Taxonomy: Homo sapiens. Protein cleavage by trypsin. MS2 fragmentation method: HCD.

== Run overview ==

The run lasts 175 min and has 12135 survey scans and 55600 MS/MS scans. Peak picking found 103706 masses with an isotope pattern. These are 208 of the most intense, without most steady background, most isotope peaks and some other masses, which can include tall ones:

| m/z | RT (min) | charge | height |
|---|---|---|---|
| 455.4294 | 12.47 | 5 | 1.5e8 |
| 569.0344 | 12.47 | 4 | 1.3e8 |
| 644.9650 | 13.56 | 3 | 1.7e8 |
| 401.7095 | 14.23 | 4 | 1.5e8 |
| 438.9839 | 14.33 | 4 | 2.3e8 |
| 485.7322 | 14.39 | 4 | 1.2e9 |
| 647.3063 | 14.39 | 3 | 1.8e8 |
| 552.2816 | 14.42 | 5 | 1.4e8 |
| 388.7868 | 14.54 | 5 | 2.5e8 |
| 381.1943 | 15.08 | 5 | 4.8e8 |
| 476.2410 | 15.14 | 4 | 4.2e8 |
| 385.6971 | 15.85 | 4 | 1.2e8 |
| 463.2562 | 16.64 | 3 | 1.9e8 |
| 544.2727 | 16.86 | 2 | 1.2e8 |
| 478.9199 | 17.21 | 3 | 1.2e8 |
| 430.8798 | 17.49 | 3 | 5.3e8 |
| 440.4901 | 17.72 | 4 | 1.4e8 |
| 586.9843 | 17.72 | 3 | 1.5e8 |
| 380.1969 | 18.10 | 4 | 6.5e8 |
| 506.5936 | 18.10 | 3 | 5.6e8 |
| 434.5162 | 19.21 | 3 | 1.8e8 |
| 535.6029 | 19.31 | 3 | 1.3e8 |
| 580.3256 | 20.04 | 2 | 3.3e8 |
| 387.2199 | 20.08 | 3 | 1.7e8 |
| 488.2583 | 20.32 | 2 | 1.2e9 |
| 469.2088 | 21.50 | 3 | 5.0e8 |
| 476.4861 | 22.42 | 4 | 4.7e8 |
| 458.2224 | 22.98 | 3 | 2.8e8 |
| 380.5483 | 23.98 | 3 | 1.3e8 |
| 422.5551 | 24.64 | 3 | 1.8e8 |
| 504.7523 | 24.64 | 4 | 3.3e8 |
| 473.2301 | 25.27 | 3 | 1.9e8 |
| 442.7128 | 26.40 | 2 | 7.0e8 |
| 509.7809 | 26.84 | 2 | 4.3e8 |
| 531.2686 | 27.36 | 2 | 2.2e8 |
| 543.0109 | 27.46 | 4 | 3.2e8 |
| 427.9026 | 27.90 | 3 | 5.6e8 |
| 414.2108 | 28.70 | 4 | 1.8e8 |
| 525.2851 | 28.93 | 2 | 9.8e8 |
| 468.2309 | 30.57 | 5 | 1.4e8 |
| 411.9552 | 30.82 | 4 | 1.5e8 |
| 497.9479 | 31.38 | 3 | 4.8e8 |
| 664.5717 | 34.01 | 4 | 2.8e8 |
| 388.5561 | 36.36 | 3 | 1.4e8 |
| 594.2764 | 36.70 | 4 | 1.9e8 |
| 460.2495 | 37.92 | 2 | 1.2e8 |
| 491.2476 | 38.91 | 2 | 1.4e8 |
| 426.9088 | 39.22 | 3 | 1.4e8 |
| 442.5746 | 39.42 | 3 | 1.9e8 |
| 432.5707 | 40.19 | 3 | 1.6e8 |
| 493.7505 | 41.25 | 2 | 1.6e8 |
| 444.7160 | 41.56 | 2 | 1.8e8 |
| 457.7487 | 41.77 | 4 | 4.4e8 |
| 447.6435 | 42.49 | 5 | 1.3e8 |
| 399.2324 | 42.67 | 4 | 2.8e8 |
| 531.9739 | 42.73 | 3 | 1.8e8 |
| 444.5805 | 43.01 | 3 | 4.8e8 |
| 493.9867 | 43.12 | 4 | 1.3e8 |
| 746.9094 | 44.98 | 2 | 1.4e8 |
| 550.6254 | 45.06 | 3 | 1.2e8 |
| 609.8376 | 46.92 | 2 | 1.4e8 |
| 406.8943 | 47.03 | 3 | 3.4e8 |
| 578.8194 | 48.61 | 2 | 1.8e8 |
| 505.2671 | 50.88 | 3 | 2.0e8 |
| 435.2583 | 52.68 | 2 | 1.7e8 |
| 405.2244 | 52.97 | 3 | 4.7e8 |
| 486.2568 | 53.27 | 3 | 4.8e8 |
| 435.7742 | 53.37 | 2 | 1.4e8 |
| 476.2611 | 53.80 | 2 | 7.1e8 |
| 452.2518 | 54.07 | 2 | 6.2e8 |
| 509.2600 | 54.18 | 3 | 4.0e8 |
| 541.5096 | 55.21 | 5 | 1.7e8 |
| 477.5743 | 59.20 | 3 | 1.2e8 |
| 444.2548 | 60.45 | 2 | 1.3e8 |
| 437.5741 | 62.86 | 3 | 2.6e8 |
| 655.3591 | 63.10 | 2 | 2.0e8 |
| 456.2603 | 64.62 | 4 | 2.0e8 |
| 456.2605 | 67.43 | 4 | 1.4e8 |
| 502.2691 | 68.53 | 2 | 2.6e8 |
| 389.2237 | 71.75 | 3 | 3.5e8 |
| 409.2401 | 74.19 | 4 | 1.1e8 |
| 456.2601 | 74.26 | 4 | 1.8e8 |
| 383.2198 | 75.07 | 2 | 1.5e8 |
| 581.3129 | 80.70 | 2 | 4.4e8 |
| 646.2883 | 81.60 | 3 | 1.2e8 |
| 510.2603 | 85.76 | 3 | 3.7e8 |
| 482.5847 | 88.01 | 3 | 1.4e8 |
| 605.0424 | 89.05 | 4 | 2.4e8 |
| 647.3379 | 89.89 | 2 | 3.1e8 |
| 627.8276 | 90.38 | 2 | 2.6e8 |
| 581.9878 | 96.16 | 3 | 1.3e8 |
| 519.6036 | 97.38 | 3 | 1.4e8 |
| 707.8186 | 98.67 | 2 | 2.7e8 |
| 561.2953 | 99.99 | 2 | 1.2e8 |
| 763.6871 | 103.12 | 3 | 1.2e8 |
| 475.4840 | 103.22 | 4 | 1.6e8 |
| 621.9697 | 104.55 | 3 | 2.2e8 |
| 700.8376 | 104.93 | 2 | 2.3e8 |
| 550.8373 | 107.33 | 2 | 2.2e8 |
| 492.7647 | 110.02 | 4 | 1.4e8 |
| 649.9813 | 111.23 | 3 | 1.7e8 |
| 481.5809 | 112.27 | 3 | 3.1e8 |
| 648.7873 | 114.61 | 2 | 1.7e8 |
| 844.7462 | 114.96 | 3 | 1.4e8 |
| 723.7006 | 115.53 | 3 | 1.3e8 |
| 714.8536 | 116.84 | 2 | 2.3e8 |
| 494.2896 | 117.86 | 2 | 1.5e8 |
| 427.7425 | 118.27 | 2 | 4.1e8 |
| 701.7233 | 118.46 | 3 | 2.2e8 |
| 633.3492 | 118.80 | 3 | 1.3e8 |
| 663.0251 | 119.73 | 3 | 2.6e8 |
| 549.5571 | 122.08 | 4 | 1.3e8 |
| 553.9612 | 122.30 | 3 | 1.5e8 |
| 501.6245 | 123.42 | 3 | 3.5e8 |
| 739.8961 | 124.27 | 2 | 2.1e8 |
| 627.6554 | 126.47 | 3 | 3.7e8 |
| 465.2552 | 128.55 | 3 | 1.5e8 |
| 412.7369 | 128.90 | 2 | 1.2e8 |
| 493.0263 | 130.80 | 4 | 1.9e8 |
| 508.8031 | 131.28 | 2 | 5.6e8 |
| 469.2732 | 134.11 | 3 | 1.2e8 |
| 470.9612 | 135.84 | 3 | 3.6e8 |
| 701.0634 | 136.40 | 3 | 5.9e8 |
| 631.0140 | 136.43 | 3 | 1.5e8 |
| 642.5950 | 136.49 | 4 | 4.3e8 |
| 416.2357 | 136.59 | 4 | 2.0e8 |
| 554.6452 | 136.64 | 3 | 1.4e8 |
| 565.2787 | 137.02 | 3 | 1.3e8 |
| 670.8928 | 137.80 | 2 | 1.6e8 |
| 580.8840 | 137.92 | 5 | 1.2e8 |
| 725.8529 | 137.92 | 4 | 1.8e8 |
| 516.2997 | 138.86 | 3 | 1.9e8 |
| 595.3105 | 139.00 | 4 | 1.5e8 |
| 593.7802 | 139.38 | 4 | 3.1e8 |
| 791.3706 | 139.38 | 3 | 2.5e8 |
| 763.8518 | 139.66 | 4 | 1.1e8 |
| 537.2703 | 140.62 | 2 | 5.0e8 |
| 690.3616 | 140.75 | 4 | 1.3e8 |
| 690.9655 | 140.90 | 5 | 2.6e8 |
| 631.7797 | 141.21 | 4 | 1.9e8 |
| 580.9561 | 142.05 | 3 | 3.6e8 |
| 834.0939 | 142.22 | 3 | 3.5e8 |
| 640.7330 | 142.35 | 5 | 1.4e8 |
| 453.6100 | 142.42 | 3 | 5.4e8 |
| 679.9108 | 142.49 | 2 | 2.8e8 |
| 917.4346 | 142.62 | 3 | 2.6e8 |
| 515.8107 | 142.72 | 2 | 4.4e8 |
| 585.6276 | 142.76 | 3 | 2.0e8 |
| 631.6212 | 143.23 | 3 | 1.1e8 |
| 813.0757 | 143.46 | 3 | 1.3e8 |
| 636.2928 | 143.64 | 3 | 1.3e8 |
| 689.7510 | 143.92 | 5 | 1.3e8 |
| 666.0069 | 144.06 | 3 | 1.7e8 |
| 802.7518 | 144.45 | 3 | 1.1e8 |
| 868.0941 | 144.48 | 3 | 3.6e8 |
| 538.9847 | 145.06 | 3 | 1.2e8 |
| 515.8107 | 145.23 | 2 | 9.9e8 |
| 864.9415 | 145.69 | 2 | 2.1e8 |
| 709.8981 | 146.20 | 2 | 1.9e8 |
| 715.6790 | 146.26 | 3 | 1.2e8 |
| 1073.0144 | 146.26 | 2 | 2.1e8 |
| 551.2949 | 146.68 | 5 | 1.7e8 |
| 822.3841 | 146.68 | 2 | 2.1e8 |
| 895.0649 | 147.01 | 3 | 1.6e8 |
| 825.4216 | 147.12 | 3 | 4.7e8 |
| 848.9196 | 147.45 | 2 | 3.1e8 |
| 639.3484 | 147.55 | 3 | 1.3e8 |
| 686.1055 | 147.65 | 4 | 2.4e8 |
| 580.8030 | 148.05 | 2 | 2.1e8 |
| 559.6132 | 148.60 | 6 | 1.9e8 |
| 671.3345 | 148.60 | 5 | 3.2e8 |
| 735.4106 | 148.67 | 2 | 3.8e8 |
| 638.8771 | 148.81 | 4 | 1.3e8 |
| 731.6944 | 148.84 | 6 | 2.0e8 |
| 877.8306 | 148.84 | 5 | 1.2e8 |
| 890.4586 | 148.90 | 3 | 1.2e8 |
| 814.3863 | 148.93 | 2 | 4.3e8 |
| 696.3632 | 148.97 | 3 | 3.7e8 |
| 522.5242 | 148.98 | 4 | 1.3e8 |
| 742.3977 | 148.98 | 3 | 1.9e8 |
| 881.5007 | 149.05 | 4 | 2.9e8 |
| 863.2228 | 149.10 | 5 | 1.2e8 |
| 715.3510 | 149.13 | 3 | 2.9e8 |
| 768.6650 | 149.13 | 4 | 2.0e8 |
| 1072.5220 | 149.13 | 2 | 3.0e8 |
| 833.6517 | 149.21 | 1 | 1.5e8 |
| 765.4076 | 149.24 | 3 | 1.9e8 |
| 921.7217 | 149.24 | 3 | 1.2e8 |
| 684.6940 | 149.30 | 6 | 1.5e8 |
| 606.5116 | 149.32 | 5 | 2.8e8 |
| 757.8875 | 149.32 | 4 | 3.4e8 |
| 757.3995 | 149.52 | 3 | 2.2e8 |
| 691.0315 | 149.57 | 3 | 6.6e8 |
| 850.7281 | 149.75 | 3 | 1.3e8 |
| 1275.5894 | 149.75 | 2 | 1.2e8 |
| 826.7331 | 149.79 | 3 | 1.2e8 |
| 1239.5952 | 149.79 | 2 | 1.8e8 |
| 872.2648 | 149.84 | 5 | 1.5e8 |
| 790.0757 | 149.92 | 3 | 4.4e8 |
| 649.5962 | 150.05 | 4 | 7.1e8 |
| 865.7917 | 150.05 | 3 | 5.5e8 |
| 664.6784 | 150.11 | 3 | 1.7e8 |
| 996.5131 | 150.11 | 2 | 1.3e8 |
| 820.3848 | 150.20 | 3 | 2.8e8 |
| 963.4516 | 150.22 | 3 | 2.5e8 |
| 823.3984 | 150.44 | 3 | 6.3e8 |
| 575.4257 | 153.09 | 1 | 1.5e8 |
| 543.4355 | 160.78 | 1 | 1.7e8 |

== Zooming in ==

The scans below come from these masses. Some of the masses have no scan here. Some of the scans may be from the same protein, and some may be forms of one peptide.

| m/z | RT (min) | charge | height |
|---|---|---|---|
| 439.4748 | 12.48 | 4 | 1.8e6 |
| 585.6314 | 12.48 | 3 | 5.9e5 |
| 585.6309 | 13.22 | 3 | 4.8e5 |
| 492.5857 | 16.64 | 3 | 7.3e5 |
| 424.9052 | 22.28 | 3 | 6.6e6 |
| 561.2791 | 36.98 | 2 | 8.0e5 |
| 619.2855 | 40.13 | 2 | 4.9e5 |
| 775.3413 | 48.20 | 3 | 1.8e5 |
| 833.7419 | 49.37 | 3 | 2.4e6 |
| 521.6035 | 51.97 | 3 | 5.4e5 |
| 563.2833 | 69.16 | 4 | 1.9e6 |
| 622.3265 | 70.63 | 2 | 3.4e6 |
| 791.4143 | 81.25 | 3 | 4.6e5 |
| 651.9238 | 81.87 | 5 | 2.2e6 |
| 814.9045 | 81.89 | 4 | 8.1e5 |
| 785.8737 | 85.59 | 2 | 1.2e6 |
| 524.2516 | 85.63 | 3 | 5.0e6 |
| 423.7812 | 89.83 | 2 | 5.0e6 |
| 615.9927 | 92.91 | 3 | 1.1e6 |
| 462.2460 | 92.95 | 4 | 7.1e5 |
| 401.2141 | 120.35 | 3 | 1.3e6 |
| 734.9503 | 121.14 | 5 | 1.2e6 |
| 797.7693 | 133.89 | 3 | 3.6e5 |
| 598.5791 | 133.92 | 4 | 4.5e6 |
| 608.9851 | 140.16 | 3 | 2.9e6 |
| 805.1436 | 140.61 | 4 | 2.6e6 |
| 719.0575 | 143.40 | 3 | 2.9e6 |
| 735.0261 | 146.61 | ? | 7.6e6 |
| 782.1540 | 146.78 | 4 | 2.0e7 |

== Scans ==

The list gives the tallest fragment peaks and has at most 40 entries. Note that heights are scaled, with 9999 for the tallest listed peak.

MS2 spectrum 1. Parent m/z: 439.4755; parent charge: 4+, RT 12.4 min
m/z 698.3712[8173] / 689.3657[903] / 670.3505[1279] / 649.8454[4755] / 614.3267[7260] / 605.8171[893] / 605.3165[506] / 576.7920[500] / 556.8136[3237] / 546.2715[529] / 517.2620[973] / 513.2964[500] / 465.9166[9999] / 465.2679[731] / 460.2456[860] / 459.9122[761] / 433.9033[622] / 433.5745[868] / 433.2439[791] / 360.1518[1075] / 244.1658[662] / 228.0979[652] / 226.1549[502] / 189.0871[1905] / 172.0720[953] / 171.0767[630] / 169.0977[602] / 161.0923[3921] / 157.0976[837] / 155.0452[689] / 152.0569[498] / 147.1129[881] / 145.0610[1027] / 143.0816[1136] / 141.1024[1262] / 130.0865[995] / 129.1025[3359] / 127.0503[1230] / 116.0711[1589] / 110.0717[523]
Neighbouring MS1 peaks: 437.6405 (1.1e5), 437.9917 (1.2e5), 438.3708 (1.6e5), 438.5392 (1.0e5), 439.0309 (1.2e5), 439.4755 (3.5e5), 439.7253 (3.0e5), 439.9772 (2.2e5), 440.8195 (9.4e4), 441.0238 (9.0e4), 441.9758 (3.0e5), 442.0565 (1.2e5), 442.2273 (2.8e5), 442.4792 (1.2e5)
Possible sequences:
- TSGNPAN[Deamidated]SARKPGSAGGPK - 99%
Ions assigned:
127.0503: internal-SG-H2O
129.1025: y1-H2O
130.0865: y1-NH3
141.1024: internal-PA-CO
145.0610: internal-SG
147.1129: y1
161.0923: a2
169.0977: internal-PA
171.0767: b2-H2O
172.0720: internal-GN
189.0871: b2
226.1549: y2-H2O
228.0979: b3-H2O
244.1658: y2
360.1518: b4
465.9166: y15+++
513.2964: y11++
556.8136: y12++
605.3165: y13-H2O++
605.8171: y13-NH3++
614.3267: y13++
649.8454: y14++
670.3505: y8
689.3657: y15-H2O++
698.3712: y15++

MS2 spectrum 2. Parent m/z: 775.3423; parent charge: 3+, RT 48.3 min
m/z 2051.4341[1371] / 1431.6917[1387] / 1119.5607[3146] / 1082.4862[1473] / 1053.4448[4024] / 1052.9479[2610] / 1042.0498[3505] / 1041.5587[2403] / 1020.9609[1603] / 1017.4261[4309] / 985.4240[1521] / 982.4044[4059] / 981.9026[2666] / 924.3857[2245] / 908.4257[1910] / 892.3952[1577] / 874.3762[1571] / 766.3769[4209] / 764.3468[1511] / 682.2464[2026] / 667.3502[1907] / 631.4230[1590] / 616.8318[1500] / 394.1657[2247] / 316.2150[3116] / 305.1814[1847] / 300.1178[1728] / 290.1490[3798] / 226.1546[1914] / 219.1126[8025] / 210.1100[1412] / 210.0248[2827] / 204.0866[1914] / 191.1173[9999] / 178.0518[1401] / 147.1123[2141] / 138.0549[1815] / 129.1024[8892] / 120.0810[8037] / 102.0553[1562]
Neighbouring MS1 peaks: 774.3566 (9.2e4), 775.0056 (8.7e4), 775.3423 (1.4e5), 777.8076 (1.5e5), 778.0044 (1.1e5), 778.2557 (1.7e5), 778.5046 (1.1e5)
Possible sequences:
- AFAADTGM[Oxidation]NRSQSEYC[Carbamidomethyl]NVGTK as its M+1 isotope - 85%
Ions assigned:
102.0553: imm. E
120.0810: imm. F
129.1024: y1-H2O
147.1123: y1
191.1173: a2
219.1126: b2
290.1490: b3
305.1814: y3
981.9026: y17++
982.4044: y17++ 13C
1017.4261: y18++
1052.9479: y19++
1053.4448: y19++ 13C

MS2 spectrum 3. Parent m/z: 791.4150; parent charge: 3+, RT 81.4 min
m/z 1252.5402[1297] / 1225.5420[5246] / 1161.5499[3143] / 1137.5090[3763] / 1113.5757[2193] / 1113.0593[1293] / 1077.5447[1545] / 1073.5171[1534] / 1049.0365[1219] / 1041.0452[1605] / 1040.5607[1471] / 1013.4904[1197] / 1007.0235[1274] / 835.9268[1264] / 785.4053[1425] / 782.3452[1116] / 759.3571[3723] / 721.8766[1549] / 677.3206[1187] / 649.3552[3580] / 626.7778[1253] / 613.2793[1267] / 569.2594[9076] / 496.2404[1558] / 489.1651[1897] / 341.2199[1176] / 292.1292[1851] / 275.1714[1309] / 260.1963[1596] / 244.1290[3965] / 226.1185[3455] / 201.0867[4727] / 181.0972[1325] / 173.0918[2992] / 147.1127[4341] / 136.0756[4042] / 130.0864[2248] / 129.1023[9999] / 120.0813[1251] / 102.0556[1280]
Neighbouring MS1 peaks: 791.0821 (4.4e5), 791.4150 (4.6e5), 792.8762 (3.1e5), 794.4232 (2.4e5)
Possible sequences:
- ASSLPGSLQRSRSDIDVNAAAGAK as its M+1 isotope - 90%
Ions assigned:
129.1023: y1-H2O
130.0864: y1-NH3
147.1127: y1
275.1714: y3
721.8766: b14++
785.4053: precursor-NH3+++
835.9268: b16++
1007.0235: y20++
1049.0365: b21++
1077.5447: b22++
1113.0593: b23++

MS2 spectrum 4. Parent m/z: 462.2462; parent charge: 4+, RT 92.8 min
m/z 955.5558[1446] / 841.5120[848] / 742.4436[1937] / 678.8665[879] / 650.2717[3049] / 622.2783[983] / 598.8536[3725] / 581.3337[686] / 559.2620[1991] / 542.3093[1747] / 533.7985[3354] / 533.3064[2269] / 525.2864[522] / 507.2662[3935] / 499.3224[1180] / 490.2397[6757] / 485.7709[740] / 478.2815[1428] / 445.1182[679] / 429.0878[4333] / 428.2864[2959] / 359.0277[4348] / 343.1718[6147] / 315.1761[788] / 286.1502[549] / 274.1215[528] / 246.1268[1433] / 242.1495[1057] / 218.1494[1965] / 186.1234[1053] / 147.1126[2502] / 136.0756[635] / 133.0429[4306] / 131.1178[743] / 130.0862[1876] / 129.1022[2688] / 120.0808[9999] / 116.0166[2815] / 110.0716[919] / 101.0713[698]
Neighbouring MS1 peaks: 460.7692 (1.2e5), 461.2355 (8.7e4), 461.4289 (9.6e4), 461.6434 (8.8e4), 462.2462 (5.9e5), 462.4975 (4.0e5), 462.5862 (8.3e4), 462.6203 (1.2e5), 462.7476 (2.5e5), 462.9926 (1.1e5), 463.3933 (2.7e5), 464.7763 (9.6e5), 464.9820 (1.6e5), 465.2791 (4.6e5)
Possible sequences:
- REGFC[Carbamidomethyl]LQNVDKAPLAK - 99%
Ions assigned:
101.0713: imm. Q
120.0808: imm. F
129.1022: y1-H2O
130.0862: y1-NH3
133.0429: imm. C(cam)
147.1126: y1
218.1494: y2
242.1495: internal-LQ
246.1268: internal-C[Carbamidomethyl]L-CO
274.1215: internal-C[Carbamidomethyl]L
286.1502: b2
315.1761: a3
343.1718: b3
428.2864: y4
478.2815: y9++
490.2397: b4
499.3224: y5
533.3064: y10-H2O++
533.7985: y10-NH3++
542.3093: y10++
598.8536: y11++
622.2783: a5
650.2717: b5
678.8665: y12++
742.4436: y7
841.5120: y8
955.5558: y9

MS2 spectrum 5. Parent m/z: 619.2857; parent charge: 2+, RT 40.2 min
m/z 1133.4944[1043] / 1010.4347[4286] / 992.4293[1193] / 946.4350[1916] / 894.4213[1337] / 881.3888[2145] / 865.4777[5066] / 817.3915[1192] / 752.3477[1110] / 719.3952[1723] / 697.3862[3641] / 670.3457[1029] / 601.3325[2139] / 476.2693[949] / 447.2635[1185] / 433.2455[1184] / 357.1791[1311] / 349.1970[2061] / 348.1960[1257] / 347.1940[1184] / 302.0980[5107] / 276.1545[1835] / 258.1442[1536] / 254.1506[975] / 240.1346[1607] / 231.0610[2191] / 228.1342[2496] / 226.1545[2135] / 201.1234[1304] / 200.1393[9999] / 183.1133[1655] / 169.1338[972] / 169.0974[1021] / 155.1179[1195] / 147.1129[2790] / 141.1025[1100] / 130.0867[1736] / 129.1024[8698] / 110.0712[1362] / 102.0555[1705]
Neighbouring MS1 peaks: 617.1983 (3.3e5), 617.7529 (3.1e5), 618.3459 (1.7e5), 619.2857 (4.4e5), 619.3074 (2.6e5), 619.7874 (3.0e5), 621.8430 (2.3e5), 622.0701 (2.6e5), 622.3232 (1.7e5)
Possible sequences:
- NLEEEM[Oxidation]SLEK - 99%
Ions assigned:
102.0555: imm. E
129.1024: y1-H2O
130.0867: y1-NH3
147.1129: y1
200.1393: a2
228.1342: b2
258.1442: y2-H2O
276.1545: y2
357.1791: b3
476.2693: y4
752.3477: y6
817.3915: y7-CH4SO
881.3888: y7
946.4350: y8-CH4SO
992.4293: y8-H2O
1010.4347: y8

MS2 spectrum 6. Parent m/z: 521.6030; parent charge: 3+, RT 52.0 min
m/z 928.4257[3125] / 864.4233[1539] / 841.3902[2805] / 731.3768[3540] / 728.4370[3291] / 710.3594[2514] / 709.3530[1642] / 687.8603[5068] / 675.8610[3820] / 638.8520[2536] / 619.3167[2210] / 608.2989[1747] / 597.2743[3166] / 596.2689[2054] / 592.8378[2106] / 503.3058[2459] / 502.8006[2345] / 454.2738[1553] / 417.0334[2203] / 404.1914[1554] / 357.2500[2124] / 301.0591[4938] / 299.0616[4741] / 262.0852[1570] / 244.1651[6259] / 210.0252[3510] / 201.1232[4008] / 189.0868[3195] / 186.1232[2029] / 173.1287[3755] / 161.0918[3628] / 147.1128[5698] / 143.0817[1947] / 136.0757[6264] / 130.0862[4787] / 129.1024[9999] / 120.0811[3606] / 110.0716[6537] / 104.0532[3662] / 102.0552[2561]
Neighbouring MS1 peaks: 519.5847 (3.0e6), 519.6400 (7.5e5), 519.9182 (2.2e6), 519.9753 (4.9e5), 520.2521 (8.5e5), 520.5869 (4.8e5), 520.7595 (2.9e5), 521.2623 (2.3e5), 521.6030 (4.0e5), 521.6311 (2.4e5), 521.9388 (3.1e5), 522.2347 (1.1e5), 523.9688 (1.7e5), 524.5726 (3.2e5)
Possible sequences:
- TSGSRC[Carbamidomethyl]SVSAVNLPK - 90%
Ions assigned:
129.1024: y1-H2O
130.0862: y1-NH3
147.1128: y1
161.0918: a2
189.0868: b2
244.1651: y2
357.2500: y3
687.8603: y13++
731.3768: y14++

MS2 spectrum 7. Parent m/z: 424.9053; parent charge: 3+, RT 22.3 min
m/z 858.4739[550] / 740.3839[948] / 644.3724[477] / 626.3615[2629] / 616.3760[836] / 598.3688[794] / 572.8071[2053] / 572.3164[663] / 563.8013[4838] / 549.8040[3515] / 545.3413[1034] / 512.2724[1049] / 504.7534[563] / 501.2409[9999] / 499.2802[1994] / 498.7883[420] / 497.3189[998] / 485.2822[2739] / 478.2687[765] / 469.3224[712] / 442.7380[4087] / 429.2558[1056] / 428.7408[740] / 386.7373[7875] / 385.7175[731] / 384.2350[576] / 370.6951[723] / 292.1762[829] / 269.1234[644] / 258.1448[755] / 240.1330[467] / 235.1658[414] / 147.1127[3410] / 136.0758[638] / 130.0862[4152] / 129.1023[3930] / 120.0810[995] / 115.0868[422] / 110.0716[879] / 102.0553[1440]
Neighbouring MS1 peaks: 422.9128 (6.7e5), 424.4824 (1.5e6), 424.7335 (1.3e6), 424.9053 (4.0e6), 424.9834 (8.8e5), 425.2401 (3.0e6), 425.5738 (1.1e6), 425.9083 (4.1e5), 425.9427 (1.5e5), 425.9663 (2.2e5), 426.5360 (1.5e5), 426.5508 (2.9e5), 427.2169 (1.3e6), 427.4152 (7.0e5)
Possible sequences:
- GARTDLRNIEK - 99%
Ions assigned:
102.0553: imm. E
129.1023: y1-H2O
130.0862: y1-NH3
147.1127: y1
258.1448: y2-H2O
384.2350: internal-LRN
385.7175: b7++
386.7373: y6++
442.7380: b8++
497.3189: internal-LRNI
499.2802: b9++
501.2409: b5
563.8013: b10++

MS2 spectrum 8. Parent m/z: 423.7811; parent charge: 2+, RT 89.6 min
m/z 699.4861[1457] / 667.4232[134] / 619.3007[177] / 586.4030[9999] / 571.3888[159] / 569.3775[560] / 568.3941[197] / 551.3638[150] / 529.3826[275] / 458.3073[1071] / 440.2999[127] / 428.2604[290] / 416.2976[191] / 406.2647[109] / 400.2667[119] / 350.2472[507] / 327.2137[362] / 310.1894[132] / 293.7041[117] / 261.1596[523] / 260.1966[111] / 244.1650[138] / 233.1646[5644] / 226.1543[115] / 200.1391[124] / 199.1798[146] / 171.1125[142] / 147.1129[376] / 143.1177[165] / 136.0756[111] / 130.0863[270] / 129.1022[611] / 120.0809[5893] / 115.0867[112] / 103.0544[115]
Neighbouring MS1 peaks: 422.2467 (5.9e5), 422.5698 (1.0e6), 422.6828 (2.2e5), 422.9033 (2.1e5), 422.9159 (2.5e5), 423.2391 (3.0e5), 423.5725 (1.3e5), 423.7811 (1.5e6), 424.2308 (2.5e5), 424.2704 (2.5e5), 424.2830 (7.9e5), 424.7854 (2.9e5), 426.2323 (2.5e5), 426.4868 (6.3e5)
Possible sequences:
- FIGLRLK - 99%
Ions assigned:
120.0809: imm. F
129.1022: y1-H2O
130.0863: y1-NH3
143.1177: internal-IG-CO
147.1129: y1
171.1125: internal-IG
233.1646: a2
260.1966: y2
261.1596: b2
293.7041: y5++
327.2137: internal-GLR
350.2472: y6++
416.2976: y3
440.2999: internal-IGLR
529.3826: y4
569.3775: y5-NH3
586.4030: y5
699.4861: y6

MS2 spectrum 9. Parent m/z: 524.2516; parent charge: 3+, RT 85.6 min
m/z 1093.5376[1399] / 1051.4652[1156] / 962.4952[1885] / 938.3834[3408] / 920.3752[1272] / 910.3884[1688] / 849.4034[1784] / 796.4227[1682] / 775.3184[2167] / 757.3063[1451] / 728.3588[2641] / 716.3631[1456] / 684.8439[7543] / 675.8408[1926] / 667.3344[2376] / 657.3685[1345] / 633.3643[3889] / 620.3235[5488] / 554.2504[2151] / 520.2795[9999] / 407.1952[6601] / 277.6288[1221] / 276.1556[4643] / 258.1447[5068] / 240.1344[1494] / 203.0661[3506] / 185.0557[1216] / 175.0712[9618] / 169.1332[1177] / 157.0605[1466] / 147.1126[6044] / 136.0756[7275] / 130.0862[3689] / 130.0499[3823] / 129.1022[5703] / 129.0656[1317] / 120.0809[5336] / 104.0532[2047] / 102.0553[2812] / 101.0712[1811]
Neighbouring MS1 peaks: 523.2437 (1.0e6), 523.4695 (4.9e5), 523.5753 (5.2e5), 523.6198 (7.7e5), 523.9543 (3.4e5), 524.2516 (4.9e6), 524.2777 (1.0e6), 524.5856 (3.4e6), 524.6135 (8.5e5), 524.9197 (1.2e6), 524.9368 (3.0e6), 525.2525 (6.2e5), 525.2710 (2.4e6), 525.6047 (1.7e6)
Possible sequences:
- DSEERASYILMEK - 99%
Ions assigned:
102.0553: imm. E
104.0532: imm. M
129.1022: y1-H2O
130.0862: y1-NH3
136.0756: imm. Y
147.1126: y1
175.0712: a2
185.0557: b2-H2O
203.0661: b2
258.1447: y2-H2O
276.1556: y2
407.1952: y3
520.2795: y4
620.3235: y10++
633.3643: y5
675.8408: y11-H2O++
684.8439: y11++
728.3588: y12++
757.3063: b7-H2O
775.3184: b7
796.4227: y6
910.3884: a8
920.3752: b8-H2O
938.3834: b8
1051.4652: b9

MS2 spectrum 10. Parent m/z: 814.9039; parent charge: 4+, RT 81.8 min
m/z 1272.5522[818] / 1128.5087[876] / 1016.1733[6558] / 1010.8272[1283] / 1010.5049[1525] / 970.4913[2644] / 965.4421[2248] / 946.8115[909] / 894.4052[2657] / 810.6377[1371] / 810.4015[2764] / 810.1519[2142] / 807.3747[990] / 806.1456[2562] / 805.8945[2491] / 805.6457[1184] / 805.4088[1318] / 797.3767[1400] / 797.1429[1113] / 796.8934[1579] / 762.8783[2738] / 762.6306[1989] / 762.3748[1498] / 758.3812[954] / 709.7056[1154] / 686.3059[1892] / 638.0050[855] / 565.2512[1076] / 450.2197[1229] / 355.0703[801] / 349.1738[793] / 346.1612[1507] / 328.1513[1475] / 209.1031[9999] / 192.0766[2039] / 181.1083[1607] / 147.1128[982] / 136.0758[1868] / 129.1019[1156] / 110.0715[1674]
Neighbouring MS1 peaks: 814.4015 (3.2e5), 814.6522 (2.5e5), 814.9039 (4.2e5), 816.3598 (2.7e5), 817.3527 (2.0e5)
Possible sequences:
- AHHAAGQSVRSGRLGAGALNAGSYASLEDTSDK as its M+2 isotope - 85%
Ions assigned:
110.0715: imm. H
129.1019: y1-H2O
136.0758: imm. Y
147.1128: y1
181.1083: a2
209.1031: b2
328.1513: b3-H2O
346.1612: b3
349.1738: y3
450.2197: y4
565.2512: y5
638.0050: b20+++
709.7056: b23+++
762.3748: y31++++
762.6306: y31++++ 13C
762.8783: y31++++ 13C2
807.3747: y7
810.1519: precursor-NH3++++
810.4015: precursor-NH3++++ 13C
894.4052: y8
946.8115: y29+++
965.4421: y9
970.4913: y30+++
1016.1733: y31+++
1128.5087: y10
1272.5522: y12

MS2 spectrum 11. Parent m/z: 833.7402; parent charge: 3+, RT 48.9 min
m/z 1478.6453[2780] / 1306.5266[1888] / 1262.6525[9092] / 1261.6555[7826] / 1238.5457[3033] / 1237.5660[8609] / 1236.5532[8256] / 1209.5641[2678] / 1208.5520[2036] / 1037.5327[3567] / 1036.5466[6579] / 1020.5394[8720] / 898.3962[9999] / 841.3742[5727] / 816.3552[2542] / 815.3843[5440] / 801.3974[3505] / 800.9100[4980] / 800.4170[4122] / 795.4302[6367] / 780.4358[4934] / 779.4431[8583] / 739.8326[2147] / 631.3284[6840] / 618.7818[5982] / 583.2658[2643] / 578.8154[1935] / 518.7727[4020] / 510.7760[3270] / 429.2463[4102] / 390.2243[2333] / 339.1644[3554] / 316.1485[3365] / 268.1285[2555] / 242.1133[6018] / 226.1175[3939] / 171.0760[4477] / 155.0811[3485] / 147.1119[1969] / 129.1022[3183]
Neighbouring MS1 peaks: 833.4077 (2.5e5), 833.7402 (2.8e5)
Possible sequences:
- VFSSIDRITQNSAEEKEDSVDK as its M+2 isotope - 45%
Ions assigned:
129.1022: y1-H2O
147.1119: y1
618.7818: y11++
631.3284: b11++
739.8326: y13++
1236.5532: y11
1237.5660: y11 13C
1261.6555: b11
1262.6525: b11 13C
1478.6453: y13

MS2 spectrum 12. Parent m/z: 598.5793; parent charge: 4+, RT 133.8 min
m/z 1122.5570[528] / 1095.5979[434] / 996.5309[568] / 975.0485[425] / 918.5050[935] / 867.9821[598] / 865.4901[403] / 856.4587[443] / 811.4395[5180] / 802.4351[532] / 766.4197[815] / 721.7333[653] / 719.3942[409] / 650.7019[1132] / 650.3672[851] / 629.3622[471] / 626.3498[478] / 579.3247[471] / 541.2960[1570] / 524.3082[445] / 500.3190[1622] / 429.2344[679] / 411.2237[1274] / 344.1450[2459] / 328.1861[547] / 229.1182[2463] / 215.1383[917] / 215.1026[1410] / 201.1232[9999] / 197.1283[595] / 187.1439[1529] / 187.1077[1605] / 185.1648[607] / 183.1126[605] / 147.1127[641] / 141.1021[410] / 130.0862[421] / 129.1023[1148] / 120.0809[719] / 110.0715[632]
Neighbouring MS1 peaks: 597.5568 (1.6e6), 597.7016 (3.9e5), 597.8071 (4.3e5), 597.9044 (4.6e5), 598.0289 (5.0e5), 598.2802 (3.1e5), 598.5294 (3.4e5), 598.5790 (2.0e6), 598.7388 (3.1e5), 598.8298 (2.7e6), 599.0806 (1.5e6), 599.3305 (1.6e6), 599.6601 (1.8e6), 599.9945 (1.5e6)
Possible sequences:
- DLDVITIPSKDVVMVHEPKQK - 99%
Ions assigned:
110.0715: imm. H
129.1023: y1-H2O
130.0862: y1-NH3
147.1127: y1
187.1077: internal-DV-CO
187.1439: internal-IT-CO
197.1283: internal-IT-H2O
201.1232: a2
215.1026: internal-DV
215.1383: internal-IT
229.1182: b2
328.1861: internal-LDV
344.1450: b3
429.2344: internal-DVIT
500.3190: y4
541.2960: y14+++
626.3498: internal-PSKDVV
629.3622: y5
650.3672: y17+++
650.7019: y17+++ 13C
719.3942: y12++
721.7333: y19+++
766.4197: y6
802.4351: y14-H2O++
811.4395: y14++
865.4901: y7
867.9821: y15++
918.5050: y16++
975.0485: y17++
996.5309: y8
1095.5979: y9

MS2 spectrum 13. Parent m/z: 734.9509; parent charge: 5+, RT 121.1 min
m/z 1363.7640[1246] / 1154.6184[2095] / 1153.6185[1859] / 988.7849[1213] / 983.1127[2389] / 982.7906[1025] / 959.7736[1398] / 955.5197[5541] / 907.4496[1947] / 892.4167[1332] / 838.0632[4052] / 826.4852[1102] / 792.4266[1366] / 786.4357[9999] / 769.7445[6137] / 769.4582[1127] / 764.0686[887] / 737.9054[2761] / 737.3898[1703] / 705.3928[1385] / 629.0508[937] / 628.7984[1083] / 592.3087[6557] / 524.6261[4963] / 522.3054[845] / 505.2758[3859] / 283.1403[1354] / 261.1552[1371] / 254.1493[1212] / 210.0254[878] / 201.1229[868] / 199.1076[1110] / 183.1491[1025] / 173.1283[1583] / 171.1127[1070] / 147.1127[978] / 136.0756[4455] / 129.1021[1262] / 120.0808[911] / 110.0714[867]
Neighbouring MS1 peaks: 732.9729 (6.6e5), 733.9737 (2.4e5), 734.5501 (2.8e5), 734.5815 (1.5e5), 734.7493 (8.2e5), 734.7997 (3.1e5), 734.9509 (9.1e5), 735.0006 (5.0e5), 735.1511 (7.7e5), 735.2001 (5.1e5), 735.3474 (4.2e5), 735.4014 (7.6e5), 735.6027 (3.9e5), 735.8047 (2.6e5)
Possible sequences:
- ASLLHSMPTHSSPRSRDYNPYNYSDSISPFNK as its M+2 isotope - 85%
Ions assigned:
110.0714: imm. H
120.0808: imm. F
129.1021: y1-H2O
136.0756: imm. Y
147.1127: y1
254.1493: b3-H2O
261.1552: y2
505.2758: y4
522.3054: b5
592.3087: y5
705.3928: y6
792.4266: y7
838.0632: b22+++
892.4167: b23+++
907.4496: y8
959.7736: b25+++
988.7849: b26+++

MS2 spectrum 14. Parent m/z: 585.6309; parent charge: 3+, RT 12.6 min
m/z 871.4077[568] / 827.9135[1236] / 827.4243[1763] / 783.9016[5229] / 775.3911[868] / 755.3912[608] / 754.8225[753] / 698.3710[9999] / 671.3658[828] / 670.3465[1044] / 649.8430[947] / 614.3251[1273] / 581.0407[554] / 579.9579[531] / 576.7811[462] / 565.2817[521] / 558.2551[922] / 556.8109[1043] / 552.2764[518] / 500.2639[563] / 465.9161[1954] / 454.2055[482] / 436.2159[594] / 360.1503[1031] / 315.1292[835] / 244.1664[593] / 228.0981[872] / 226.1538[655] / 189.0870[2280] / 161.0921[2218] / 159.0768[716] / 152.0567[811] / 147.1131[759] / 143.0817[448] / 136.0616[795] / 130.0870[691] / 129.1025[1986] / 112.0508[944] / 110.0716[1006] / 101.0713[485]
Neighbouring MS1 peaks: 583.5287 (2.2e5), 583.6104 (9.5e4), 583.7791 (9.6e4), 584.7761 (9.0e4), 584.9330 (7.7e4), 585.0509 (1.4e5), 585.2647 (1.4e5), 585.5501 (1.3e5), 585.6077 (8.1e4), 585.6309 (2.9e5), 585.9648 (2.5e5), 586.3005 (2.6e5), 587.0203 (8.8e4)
Same neutral mass as scan 1, at another charge and at about the same time. Recurring here: that scan's b4, y1, y2, y8, y12++, y13++, y14++ and y15++.
Possible sequences:
- TSGNPAN[Deamidated]SARKPGSAGGPK - 98%
Ions assigned:
129.1025: y1-H2O
130.0870: y1-NH3
147.1131: y1
159.0768: internal-SA
161.0921: a2
189.0870: b2
226.1538: y2-H2O
228.0981: b3-H2O
244.1664: y2
360.1503: b4
556.8109: y12++
579.9579: precursor-NH3+++
614.3251: y13++
649.8430: y14++
670.3465: y8
698.3710: y15++
755.3912: y16++
775.3911: y17-NH3++
783.9016: y17++
827.4243: y18++

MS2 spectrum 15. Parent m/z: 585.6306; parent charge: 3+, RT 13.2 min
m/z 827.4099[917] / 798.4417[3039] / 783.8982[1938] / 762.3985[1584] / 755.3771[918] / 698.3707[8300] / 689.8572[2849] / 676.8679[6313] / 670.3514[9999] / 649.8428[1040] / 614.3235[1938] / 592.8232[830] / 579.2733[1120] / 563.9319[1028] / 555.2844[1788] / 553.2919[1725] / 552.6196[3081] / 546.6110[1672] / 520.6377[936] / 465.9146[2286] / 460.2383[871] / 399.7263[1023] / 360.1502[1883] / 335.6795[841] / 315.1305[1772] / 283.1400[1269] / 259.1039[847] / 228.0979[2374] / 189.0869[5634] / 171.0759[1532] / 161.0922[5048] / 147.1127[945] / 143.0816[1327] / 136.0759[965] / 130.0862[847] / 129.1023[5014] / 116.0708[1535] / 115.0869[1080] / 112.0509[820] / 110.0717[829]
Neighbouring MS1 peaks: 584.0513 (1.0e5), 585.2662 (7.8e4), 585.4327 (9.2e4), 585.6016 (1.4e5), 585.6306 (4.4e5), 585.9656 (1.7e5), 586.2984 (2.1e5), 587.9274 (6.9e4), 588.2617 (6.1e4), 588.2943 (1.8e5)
Same precursor as scan 14. The peaks in common include that scan's b4, y1, y8, y13++, y14++, y15++, y17++ and y18++.
Possible sequences:
- TSGNPAN[Deamidated]SARKPGSAGGPK - 55%
- TSGNPANSAR[Deamidated]KPGSAGGPK - 35%
Ions assigned (best match):
129.1023: y1-H2O
130.0862: y1-NH3
147.1127: y1
161.0922: a2
171.0759: b2-H2O
189.0869: b2
228.0979: b3-H2O
259.1039: internal-SGN
283.1400: internal-NPA
335.6795: y8++
360.1502: b4
399.7263: y9++
555.2844: y7-H2O
614.3235: y13++
649.8428: y14++
670.3514: y8
689.8572: y15-NH3++
698.3707: y15++
783.8982: y17++
798.4417: y9
827.4099: y18++

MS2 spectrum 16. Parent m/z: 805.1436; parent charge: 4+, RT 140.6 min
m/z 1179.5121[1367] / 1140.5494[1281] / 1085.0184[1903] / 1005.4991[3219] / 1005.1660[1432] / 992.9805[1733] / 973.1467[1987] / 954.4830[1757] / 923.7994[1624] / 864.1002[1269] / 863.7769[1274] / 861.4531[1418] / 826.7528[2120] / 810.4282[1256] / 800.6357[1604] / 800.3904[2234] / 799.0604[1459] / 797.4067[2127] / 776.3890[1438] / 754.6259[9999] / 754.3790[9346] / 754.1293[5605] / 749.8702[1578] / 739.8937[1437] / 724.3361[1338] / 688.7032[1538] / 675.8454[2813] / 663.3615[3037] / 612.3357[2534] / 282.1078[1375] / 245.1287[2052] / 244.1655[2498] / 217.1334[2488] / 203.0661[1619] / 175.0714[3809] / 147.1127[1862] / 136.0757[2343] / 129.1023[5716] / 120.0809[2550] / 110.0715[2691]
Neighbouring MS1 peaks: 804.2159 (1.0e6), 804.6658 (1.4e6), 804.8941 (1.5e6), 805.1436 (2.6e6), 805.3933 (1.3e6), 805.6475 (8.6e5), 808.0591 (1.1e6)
Possible sequences:
- DSPFYQHYDLDLKDKPLGEGSFSIC[Carbamidomethyl]RK as its M+2 isotope - 98%
Ions assigned:
110.0715: imm. H
120.0809: imm. F
129.1023: y1-H2O
136.0757: imm. Y
147.1127: y1
175.0714: a2
203.0661: b2
217.1334: internal-PF-CO
245.1287: internal-PF
282.1078: b3-H2O
612.3357: y16+++
663.3615: y5
675.8454: y12++
739.8937: y13++
754.1293: y25++++
754.3790: y25++++ 13C
754.6259: y25++++ 13C2
797.4067: y14++
800.3904: precursor-NH3++++
800.6357: precursor-NH3++++ 13C
810.4282: y6
826.7528: y21+++
861.4531: y15++
923.7994: y23+++
954.4830: y8
1005.1660: y25+++
1005.4991: y25+++ 13C
1140.5494: y10

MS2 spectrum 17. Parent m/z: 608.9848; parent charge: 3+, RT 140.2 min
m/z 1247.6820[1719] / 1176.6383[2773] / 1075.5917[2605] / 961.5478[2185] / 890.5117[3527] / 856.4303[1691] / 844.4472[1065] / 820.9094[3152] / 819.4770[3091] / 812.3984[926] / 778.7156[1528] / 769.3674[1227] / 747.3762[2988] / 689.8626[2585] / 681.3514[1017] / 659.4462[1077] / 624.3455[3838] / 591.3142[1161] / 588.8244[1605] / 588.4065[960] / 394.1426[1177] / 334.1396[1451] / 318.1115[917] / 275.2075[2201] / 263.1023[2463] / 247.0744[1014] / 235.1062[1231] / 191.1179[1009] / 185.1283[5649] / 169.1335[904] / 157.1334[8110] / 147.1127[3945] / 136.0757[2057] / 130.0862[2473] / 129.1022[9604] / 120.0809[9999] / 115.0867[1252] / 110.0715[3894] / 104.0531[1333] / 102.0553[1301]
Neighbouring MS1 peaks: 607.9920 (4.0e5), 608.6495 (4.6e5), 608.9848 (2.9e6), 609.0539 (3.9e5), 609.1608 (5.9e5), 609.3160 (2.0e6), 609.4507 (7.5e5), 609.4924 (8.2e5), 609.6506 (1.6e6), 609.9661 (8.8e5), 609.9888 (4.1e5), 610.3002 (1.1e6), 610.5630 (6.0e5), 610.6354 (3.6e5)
Possible sequences:
- LAFDMATNAAC[Carbamidomethyl]ASLLKK - 99%
Ions assigned:
104.0531: imm. M
120.0809: imm. F
129.1022: y1-H2O
130.0862: y1-NH3
147.1127: y1
157.1334: a2
185.1283: b2
235.1062: internal-FD-CO
247.0744: internal-DM
263.1023: internal-FD
275.2075: y2
318.1115: internal-DMA
334.1396: internal-AFD
394.1426: internal-FDM
588.4065: y5
588.8244: y11++
624.3455: y12++
659.4462: y6
681.3514: y13-NH3++
689.8626: y13++
747.3762: y14++
812.3984: y15-NH3++
819.4770: y7
820.9094: y15++
856.4303: y16++
890.5117: y8
961.5478: y9
1075.5917: y10
1176.6383: y11
1247.6820: y12

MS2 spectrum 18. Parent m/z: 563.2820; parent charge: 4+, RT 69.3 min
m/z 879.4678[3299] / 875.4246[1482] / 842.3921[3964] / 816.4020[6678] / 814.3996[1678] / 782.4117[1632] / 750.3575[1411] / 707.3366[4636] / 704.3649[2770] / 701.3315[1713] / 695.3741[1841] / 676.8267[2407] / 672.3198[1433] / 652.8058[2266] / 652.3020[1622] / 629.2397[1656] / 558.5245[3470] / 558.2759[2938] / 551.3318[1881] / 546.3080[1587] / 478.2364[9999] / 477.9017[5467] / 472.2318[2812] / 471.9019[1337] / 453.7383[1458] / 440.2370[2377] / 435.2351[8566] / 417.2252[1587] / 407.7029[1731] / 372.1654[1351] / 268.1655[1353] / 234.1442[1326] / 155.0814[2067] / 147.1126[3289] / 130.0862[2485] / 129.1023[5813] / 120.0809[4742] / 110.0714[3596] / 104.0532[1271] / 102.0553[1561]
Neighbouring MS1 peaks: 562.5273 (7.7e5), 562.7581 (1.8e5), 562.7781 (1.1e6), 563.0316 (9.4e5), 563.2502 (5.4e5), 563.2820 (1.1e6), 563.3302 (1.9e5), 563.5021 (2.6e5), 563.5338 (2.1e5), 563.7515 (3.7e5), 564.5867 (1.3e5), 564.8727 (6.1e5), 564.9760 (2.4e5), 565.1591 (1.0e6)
Possible sequences:
- QGGRC[Carbamidomethyl]SPVPGLSSSPSGSPLHGK as its M+1 isotope - 90%
Ions assigned:
110.0714: imm. H
129.1023: y1-H2O
130.0862: y1-NH3
147.1126: y1
268.1655: internal-PGL
372.1654: b7++
435.2351: internal-SPLH
440.2370: y9++
551.3318: y5
558.5245: precursor-H2O++++
629.2397: b6-NH3
676.8267: b14-H2O++
704.3649: y15++
782.4117: y8
814.3996: a8
842.3921: b8
879.4678: y9

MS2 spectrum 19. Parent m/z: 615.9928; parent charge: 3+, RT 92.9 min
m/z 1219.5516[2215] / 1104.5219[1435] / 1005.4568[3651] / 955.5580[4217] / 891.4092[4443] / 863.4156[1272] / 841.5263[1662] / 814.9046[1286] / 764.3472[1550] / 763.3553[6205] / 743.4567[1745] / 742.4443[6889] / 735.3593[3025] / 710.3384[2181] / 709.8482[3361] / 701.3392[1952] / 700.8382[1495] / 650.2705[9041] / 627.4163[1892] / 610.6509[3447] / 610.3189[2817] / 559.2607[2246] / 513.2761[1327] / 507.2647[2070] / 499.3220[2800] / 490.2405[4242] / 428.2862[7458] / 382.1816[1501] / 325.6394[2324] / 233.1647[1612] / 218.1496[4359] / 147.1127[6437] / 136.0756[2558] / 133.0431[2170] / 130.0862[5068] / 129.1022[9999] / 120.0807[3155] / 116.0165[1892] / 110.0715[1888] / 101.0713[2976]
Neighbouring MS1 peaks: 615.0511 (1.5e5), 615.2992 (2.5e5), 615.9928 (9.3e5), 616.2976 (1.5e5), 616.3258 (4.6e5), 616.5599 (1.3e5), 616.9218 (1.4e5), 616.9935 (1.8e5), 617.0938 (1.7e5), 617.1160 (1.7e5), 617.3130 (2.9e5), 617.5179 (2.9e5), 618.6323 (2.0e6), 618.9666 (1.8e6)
Same neutral mass as scan 4, at another charge and at about the same time. Shared peaks include that scan's b4, b5, y1, y2, y4, y5, y7 and y9.
Possible sequences:
- REGFC[Carbamidomethyl]LQNVDKAPLAK - 99%
Ions assigned:
101.0713: imm. Q
120.0807: imm. F
129.1022: y1-H2O
130.0862: y1-NH3
133.0431: imm. C(cam)
147.1127: y1
218.1496: y2
325.6394: b5++
382.1816: b6++
428.2862: y4
490.2405: b4
499.3220: y5
610.3189: precursor-NH3+++
610.6509: precursor-NH3+++ 13C
627.4163: y6
650.2705: b5
700.8382: b12-H2O++
701.3392: b12-H2O++ 13C
709.8482: b12++
735.3593: a6
742.4443: y7
763.3553: b6
863.4156: a7
891.4092: b7
955.5580: y9
1005.4568: b8
1104.5219: b9
1219.5516: b10

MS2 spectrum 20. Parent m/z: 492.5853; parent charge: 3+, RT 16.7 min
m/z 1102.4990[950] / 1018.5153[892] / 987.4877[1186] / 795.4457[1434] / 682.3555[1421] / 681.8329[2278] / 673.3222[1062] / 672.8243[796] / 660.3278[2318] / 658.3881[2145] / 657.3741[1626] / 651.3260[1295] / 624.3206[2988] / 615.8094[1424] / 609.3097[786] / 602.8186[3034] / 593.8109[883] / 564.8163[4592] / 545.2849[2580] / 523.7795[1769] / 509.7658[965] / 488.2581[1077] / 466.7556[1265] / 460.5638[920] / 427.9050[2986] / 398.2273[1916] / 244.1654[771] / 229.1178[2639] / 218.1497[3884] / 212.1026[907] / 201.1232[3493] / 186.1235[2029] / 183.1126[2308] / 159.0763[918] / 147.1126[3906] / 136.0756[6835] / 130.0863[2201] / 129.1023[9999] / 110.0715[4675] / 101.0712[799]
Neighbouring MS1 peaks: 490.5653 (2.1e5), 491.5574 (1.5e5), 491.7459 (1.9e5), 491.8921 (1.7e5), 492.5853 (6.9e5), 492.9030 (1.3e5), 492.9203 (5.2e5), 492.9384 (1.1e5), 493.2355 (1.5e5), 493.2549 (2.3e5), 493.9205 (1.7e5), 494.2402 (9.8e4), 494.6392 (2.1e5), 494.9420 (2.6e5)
Possible sequences:
- LDGTASEDGRVR[Deamidated]AK - 80%
Ions assigned:
129.1023: y1-H2O
130.0863: y1-NH3
147.1126: y1
201.1232: a2
218.1497: y2
229.1178: b2
509.7658: y9++
545.2849: y10++
615.8094: y12-NH3++
624.3206: y12++
672.8243: y13-H2O++
673.3222: y13-NH3++
681.8329: y13++

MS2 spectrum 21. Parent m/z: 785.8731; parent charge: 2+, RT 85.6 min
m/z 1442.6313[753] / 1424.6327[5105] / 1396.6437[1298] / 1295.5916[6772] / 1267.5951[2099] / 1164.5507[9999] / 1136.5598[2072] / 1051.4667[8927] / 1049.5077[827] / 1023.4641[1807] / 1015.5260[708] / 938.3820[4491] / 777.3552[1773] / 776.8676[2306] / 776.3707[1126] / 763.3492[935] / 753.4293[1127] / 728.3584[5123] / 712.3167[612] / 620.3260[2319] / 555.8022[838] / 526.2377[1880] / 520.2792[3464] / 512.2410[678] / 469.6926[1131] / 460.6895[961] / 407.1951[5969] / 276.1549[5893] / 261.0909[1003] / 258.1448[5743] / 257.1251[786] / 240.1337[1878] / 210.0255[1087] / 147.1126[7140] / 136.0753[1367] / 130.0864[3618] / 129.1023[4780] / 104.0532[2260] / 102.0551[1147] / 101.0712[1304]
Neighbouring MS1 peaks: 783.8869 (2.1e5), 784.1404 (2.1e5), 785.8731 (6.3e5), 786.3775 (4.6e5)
Same neutral mass as scan 9, in a different charge state and at about the same time. Recurring here: scan 9's b8, b9, y1, y2, y3, y4, y10++ and y12++.
Possible sequences:
- DSEERASYILMEK - 99%
Ions assigned:
102.0551: imm. E
104.0532: imm. M
129.1023: y1-H2O
130.0864: y1-NH3
136.0753: imm. Y
147.1126: y1
258.1448: y2-H2O
261.0909: internal-ME
276.1549: y2
407.1951: y3
460.6895: b8-H2O++
469.6926: b8++
520.2792: y4
526.2377: b9++
555.8022: y9++
620.3260: y10++
728.3584: y12++
776.8676: precursor-H2O++
777.3552: precursor-NH3++
938.3820: b8
1051.4667: b9
1136.5598: a10
1164.5507: b10
1267.5951: a11
1295.5916: b11
1396.6437: a12
1424.6327: b12

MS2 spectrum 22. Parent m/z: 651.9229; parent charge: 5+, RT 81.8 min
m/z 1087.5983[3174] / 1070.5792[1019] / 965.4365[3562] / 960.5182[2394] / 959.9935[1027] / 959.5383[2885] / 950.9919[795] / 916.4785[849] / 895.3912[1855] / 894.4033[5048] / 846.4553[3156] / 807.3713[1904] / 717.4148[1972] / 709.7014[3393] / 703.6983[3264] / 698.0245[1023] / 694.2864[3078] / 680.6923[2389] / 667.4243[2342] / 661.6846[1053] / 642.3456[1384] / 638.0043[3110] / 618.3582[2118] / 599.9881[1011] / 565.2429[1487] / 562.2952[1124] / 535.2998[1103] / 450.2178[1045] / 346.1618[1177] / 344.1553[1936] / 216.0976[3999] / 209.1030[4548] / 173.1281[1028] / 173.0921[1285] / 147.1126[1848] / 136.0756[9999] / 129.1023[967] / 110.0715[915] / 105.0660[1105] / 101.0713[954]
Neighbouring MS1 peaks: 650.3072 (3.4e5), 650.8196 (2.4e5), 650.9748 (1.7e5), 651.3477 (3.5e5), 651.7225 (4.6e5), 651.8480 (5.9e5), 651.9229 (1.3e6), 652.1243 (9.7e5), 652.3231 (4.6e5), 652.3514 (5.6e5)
Possible sequences:
- AHHAAGQSVRSGRLGAGALNAGSYASLEDTSDK as its M+1 isotope - 80%
- AHHAAGQSVRSGRLGAGALN[Deamidated]AGSYASLEDTSDK - 5%
Ions assigned (best match):
101.0713: imm. Q
110.0715: imm. H
129.1023: y1-H2O
136.0756: imm. Y
147.1126: y1
209.1030: b2
216.0976: internal-QS
344.1553: internal-AGQS
346.1618: b3
450.2178: y4
562.2952: b18+++
565.2429: y5
599.9881: b19+++
638.0043: b20+++
661.6846: b21+++
680.6923: b22+++
694.2864: y6
709.7014: b23+++
807.3713: y7
894.4033: y8
965.4365: y9

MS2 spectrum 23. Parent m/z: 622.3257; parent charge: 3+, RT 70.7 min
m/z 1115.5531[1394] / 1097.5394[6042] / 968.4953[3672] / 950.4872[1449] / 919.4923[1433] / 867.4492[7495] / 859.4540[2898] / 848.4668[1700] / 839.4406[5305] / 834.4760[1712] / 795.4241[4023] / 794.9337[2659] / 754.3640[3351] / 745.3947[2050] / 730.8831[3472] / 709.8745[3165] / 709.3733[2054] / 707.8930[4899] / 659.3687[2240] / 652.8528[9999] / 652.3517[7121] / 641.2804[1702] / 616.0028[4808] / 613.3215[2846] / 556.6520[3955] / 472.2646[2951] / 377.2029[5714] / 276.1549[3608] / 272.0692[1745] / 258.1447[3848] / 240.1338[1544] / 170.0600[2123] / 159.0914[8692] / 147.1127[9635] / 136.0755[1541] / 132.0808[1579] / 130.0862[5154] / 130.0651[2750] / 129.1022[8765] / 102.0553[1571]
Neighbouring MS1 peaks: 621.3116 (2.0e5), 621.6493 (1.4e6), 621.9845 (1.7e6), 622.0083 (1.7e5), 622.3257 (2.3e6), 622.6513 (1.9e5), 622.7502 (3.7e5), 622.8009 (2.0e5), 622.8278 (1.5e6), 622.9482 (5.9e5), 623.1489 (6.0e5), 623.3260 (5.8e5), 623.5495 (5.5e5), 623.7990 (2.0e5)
Possible sequences:
- WSTANPSTVAGRVSAGSSK as its M+2 isotope - 90%
Ions assigned:
129.1022: y1-H2O
130.0862: y1-NH3
147.1127: y1
159.0914: imm. W
240.1338: internal-VSA-H2O
258.1447: internal-VSA
652.3517: y14++
652.8528: y14++ 13C
709.3733: y15++
709.8745: y15++ 13C
795.4241: y17++
848.4668: y9
919.4923: y10

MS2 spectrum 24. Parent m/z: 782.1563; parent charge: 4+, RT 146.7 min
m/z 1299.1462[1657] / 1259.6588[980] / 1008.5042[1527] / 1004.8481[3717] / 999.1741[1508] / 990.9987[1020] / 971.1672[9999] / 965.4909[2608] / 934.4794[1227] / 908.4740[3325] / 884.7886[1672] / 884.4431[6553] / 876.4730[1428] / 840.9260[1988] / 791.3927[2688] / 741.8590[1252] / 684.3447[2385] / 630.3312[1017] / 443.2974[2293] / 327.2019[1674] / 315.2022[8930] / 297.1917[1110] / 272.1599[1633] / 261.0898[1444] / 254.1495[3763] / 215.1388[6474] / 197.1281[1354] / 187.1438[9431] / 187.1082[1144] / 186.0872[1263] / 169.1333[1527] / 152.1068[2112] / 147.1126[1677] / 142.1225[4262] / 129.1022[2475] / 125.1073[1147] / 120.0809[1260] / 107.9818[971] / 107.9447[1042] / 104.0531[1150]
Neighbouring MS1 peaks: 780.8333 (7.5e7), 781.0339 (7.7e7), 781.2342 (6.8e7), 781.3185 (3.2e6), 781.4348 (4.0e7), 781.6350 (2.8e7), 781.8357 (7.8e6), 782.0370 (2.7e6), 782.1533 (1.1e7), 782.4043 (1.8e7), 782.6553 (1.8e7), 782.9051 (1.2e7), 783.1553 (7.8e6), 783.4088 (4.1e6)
Possible sequences: unidentified

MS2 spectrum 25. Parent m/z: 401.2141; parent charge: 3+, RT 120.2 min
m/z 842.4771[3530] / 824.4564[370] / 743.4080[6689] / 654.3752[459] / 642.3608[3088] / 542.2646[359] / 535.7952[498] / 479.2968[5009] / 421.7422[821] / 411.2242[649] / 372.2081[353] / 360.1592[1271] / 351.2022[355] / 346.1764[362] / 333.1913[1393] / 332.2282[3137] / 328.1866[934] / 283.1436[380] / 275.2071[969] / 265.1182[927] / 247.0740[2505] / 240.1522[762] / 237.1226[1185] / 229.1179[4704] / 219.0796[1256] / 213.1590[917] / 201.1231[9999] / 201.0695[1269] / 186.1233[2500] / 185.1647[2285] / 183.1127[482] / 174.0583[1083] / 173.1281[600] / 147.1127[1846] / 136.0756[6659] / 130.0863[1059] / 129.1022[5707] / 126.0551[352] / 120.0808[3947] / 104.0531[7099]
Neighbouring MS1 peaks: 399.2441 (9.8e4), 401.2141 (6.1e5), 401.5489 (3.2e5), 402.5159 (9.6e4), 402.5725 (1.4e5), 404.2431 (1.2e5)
Possible sequences: no confident match

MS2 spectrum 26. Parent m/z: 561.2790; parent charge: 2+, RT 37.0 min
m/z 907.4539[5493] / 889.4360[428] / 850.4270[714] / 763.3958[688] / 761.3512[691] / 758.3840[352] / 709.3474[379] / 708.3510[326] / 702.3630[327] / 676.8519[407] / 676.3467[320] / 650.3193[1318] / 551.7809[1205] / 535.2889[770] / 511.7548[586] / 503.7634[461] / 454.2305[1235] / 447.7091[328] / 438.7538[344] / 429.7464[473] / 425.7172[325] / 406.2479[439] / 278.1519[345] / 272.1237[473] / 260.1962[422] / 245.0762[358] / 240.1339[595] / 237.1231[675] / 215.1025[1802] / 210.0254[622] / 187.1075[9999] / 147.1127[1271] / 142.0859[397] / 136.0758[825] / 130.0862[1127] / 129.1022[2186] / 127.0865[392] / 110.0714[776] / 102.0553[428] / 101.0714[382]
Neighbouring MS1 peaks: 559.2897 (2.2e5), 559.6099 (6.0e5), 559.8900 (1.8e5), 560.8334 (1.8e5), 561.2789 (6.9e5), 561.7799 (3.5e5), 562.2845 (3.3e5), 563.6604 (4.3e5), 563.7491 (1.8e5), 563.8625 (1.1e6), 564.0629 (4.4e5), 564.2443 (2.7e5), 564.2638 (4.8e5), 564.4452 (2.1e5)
Possible sequences:
- DVGSLDEKMK - 99%
Ions assigned:
102.0553: imm. E
129.1022: y1-H2O
130.0862: y1-NH3
147.1127: y1
187.1075: a2
215.1025: b2
245.0762: internal-DE
272.1237: b3
278.1519: y2
406.2479: y3
425.7172: y7++
454.2305: y8++
503.7634: y9++
535.2889: y4
650.3193: y5
763.3958: y6
850.4270: y7
889.4360: y8-H2O
907.4539: y8

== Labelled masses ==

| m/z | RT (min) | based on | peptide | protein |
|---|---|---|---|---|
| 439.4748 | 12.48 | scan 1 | TSGNPAN[Deamidated]SARKPGSAGGPK | CLASP2 |
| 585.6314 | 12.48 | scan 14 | TSGNPAN[Deamidated]SARKPGSAGGPK | CLASP2 |
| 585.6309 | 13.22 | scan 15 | TSGNPAN[Deamidated]SARKPGSAGGPK (site uncertain) | CLASP2 |
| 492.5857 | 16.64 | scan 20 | LDGTASEDGRVR[Deamidated]AK (uncertain) | CLASP2, if the peptide is right |
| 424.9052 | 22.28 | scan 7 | GARTDLRNIEK | OSTF1 |
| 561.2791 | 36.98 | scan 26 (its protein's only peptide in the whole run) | DVGSLDEKMK | S100A13 (rests on one peptide) |
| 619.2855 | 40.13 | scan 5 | NLEEEM[Oxidation]SLEK | SYNJ1 |
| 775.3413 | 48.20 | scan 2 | AFAADTGM[Oxidation]NRSQSEYC[Carbamidomethyl]NVGTK as its M+1 isotope | WDFY3 |
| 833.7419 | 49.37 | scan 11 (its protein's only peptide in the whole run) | VFSSIDRITQNSAEEKEDSVDK as its M+2 isotope (only a guess) | MAST4, if the peptide is right (rests on one peptide) |
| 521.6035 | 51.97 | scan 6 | TSGSRC[Carbamidomethyl]SVSAVNLPK | MAP7D1 |
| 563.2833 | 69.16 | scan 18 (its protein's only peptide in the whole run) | QGGRC[Carbamidomethyl]SPVPGLSSSPSGSPLHGK as its M+1 isotope | BCAS3 (rests on one peptide) |
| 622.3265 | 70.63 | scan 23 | WSTANPSTVAGRVSAGSSK as its M+2 isotope | CLASP2 |
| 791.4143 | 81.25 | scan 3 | ASSLPGSLQRSRSDIDVNAAAGAK as its M+1 isotope | CLASP2 |
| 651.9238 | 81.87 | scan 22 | AHHAAGQSVRSGRLGAGALNAGSYASLEDTSDK as its M+1 isotope (uncertain) | CLASP2 |
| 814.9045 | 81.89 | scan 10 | AHHAAGQSVRSGRLGAGALNAGSYASLEDTSDK as its M+2 isotope | CLASP2 |
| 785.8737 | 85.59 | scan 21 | DSEERASYILMEK | GSS |
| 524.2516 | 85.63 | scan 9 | DSEERASYILMEK | GSS |
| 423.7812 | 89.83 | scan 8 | FIGLRLK | SV2A |
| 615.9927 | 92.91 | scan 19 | REGFC[Carbamidomethyl]LQNVDKAPLAK | RPS6KA5 |
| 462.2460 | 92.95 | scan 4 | REGFC[Carbamidomethyl]LQNVDKAPLAK | RPS6KA5 |
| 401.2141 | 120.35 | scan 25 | unknown | - |
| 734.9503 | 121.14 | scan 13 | ASLLHSMPTHSSPRSRDYNPYNYSDSISPFNK as its M+2 isotope | CLASP2 |
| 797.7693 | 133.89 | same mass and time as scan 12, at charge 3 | DLDVITIPSKDVVMVHEPKQK | KIF2A |
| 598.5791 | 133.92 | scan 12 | DLDVITIPSKDVVMVHEPKQK | KIF2A |
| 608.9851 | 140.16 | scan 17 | LAFDMATNAAC[Carbamidomethyl]ASLLKK | OSTF1 |
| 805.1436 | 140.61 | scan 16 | DSPFYQHYDLDLKDKPLGEGSFSIC[Carbamidomethyl]RK as its M+2 isotope | RPS6KA5 |
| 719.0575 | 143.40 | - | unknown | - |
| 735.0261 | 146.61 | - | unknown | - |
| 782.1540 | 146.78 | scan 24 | unknown | - |

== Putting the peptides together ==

- Scans 1, 3, 10, 13, 14, 15, 22 and 23: 5 peptides of CLIP-associating protein 2 (CLASP2, O75122). These scans cover residues 34-52, 339-414 and 1002-1033 of its 1294 residues. Scan 20 may belong here too.
- Scans 4, 16 and 19: 2 peptides of Ribosomal protein S6 kinase alpha-5 (RPS6KA5, O75582). These scans cover residues 416-442 and 727-742 of its 802 residues.
- Scans 7 and 17: 2 peptides of Osteoclast-stimulating factor 1 (OSTF1, Q92882). These scans cover residues 163-173 and 175-191 of its 214 residues.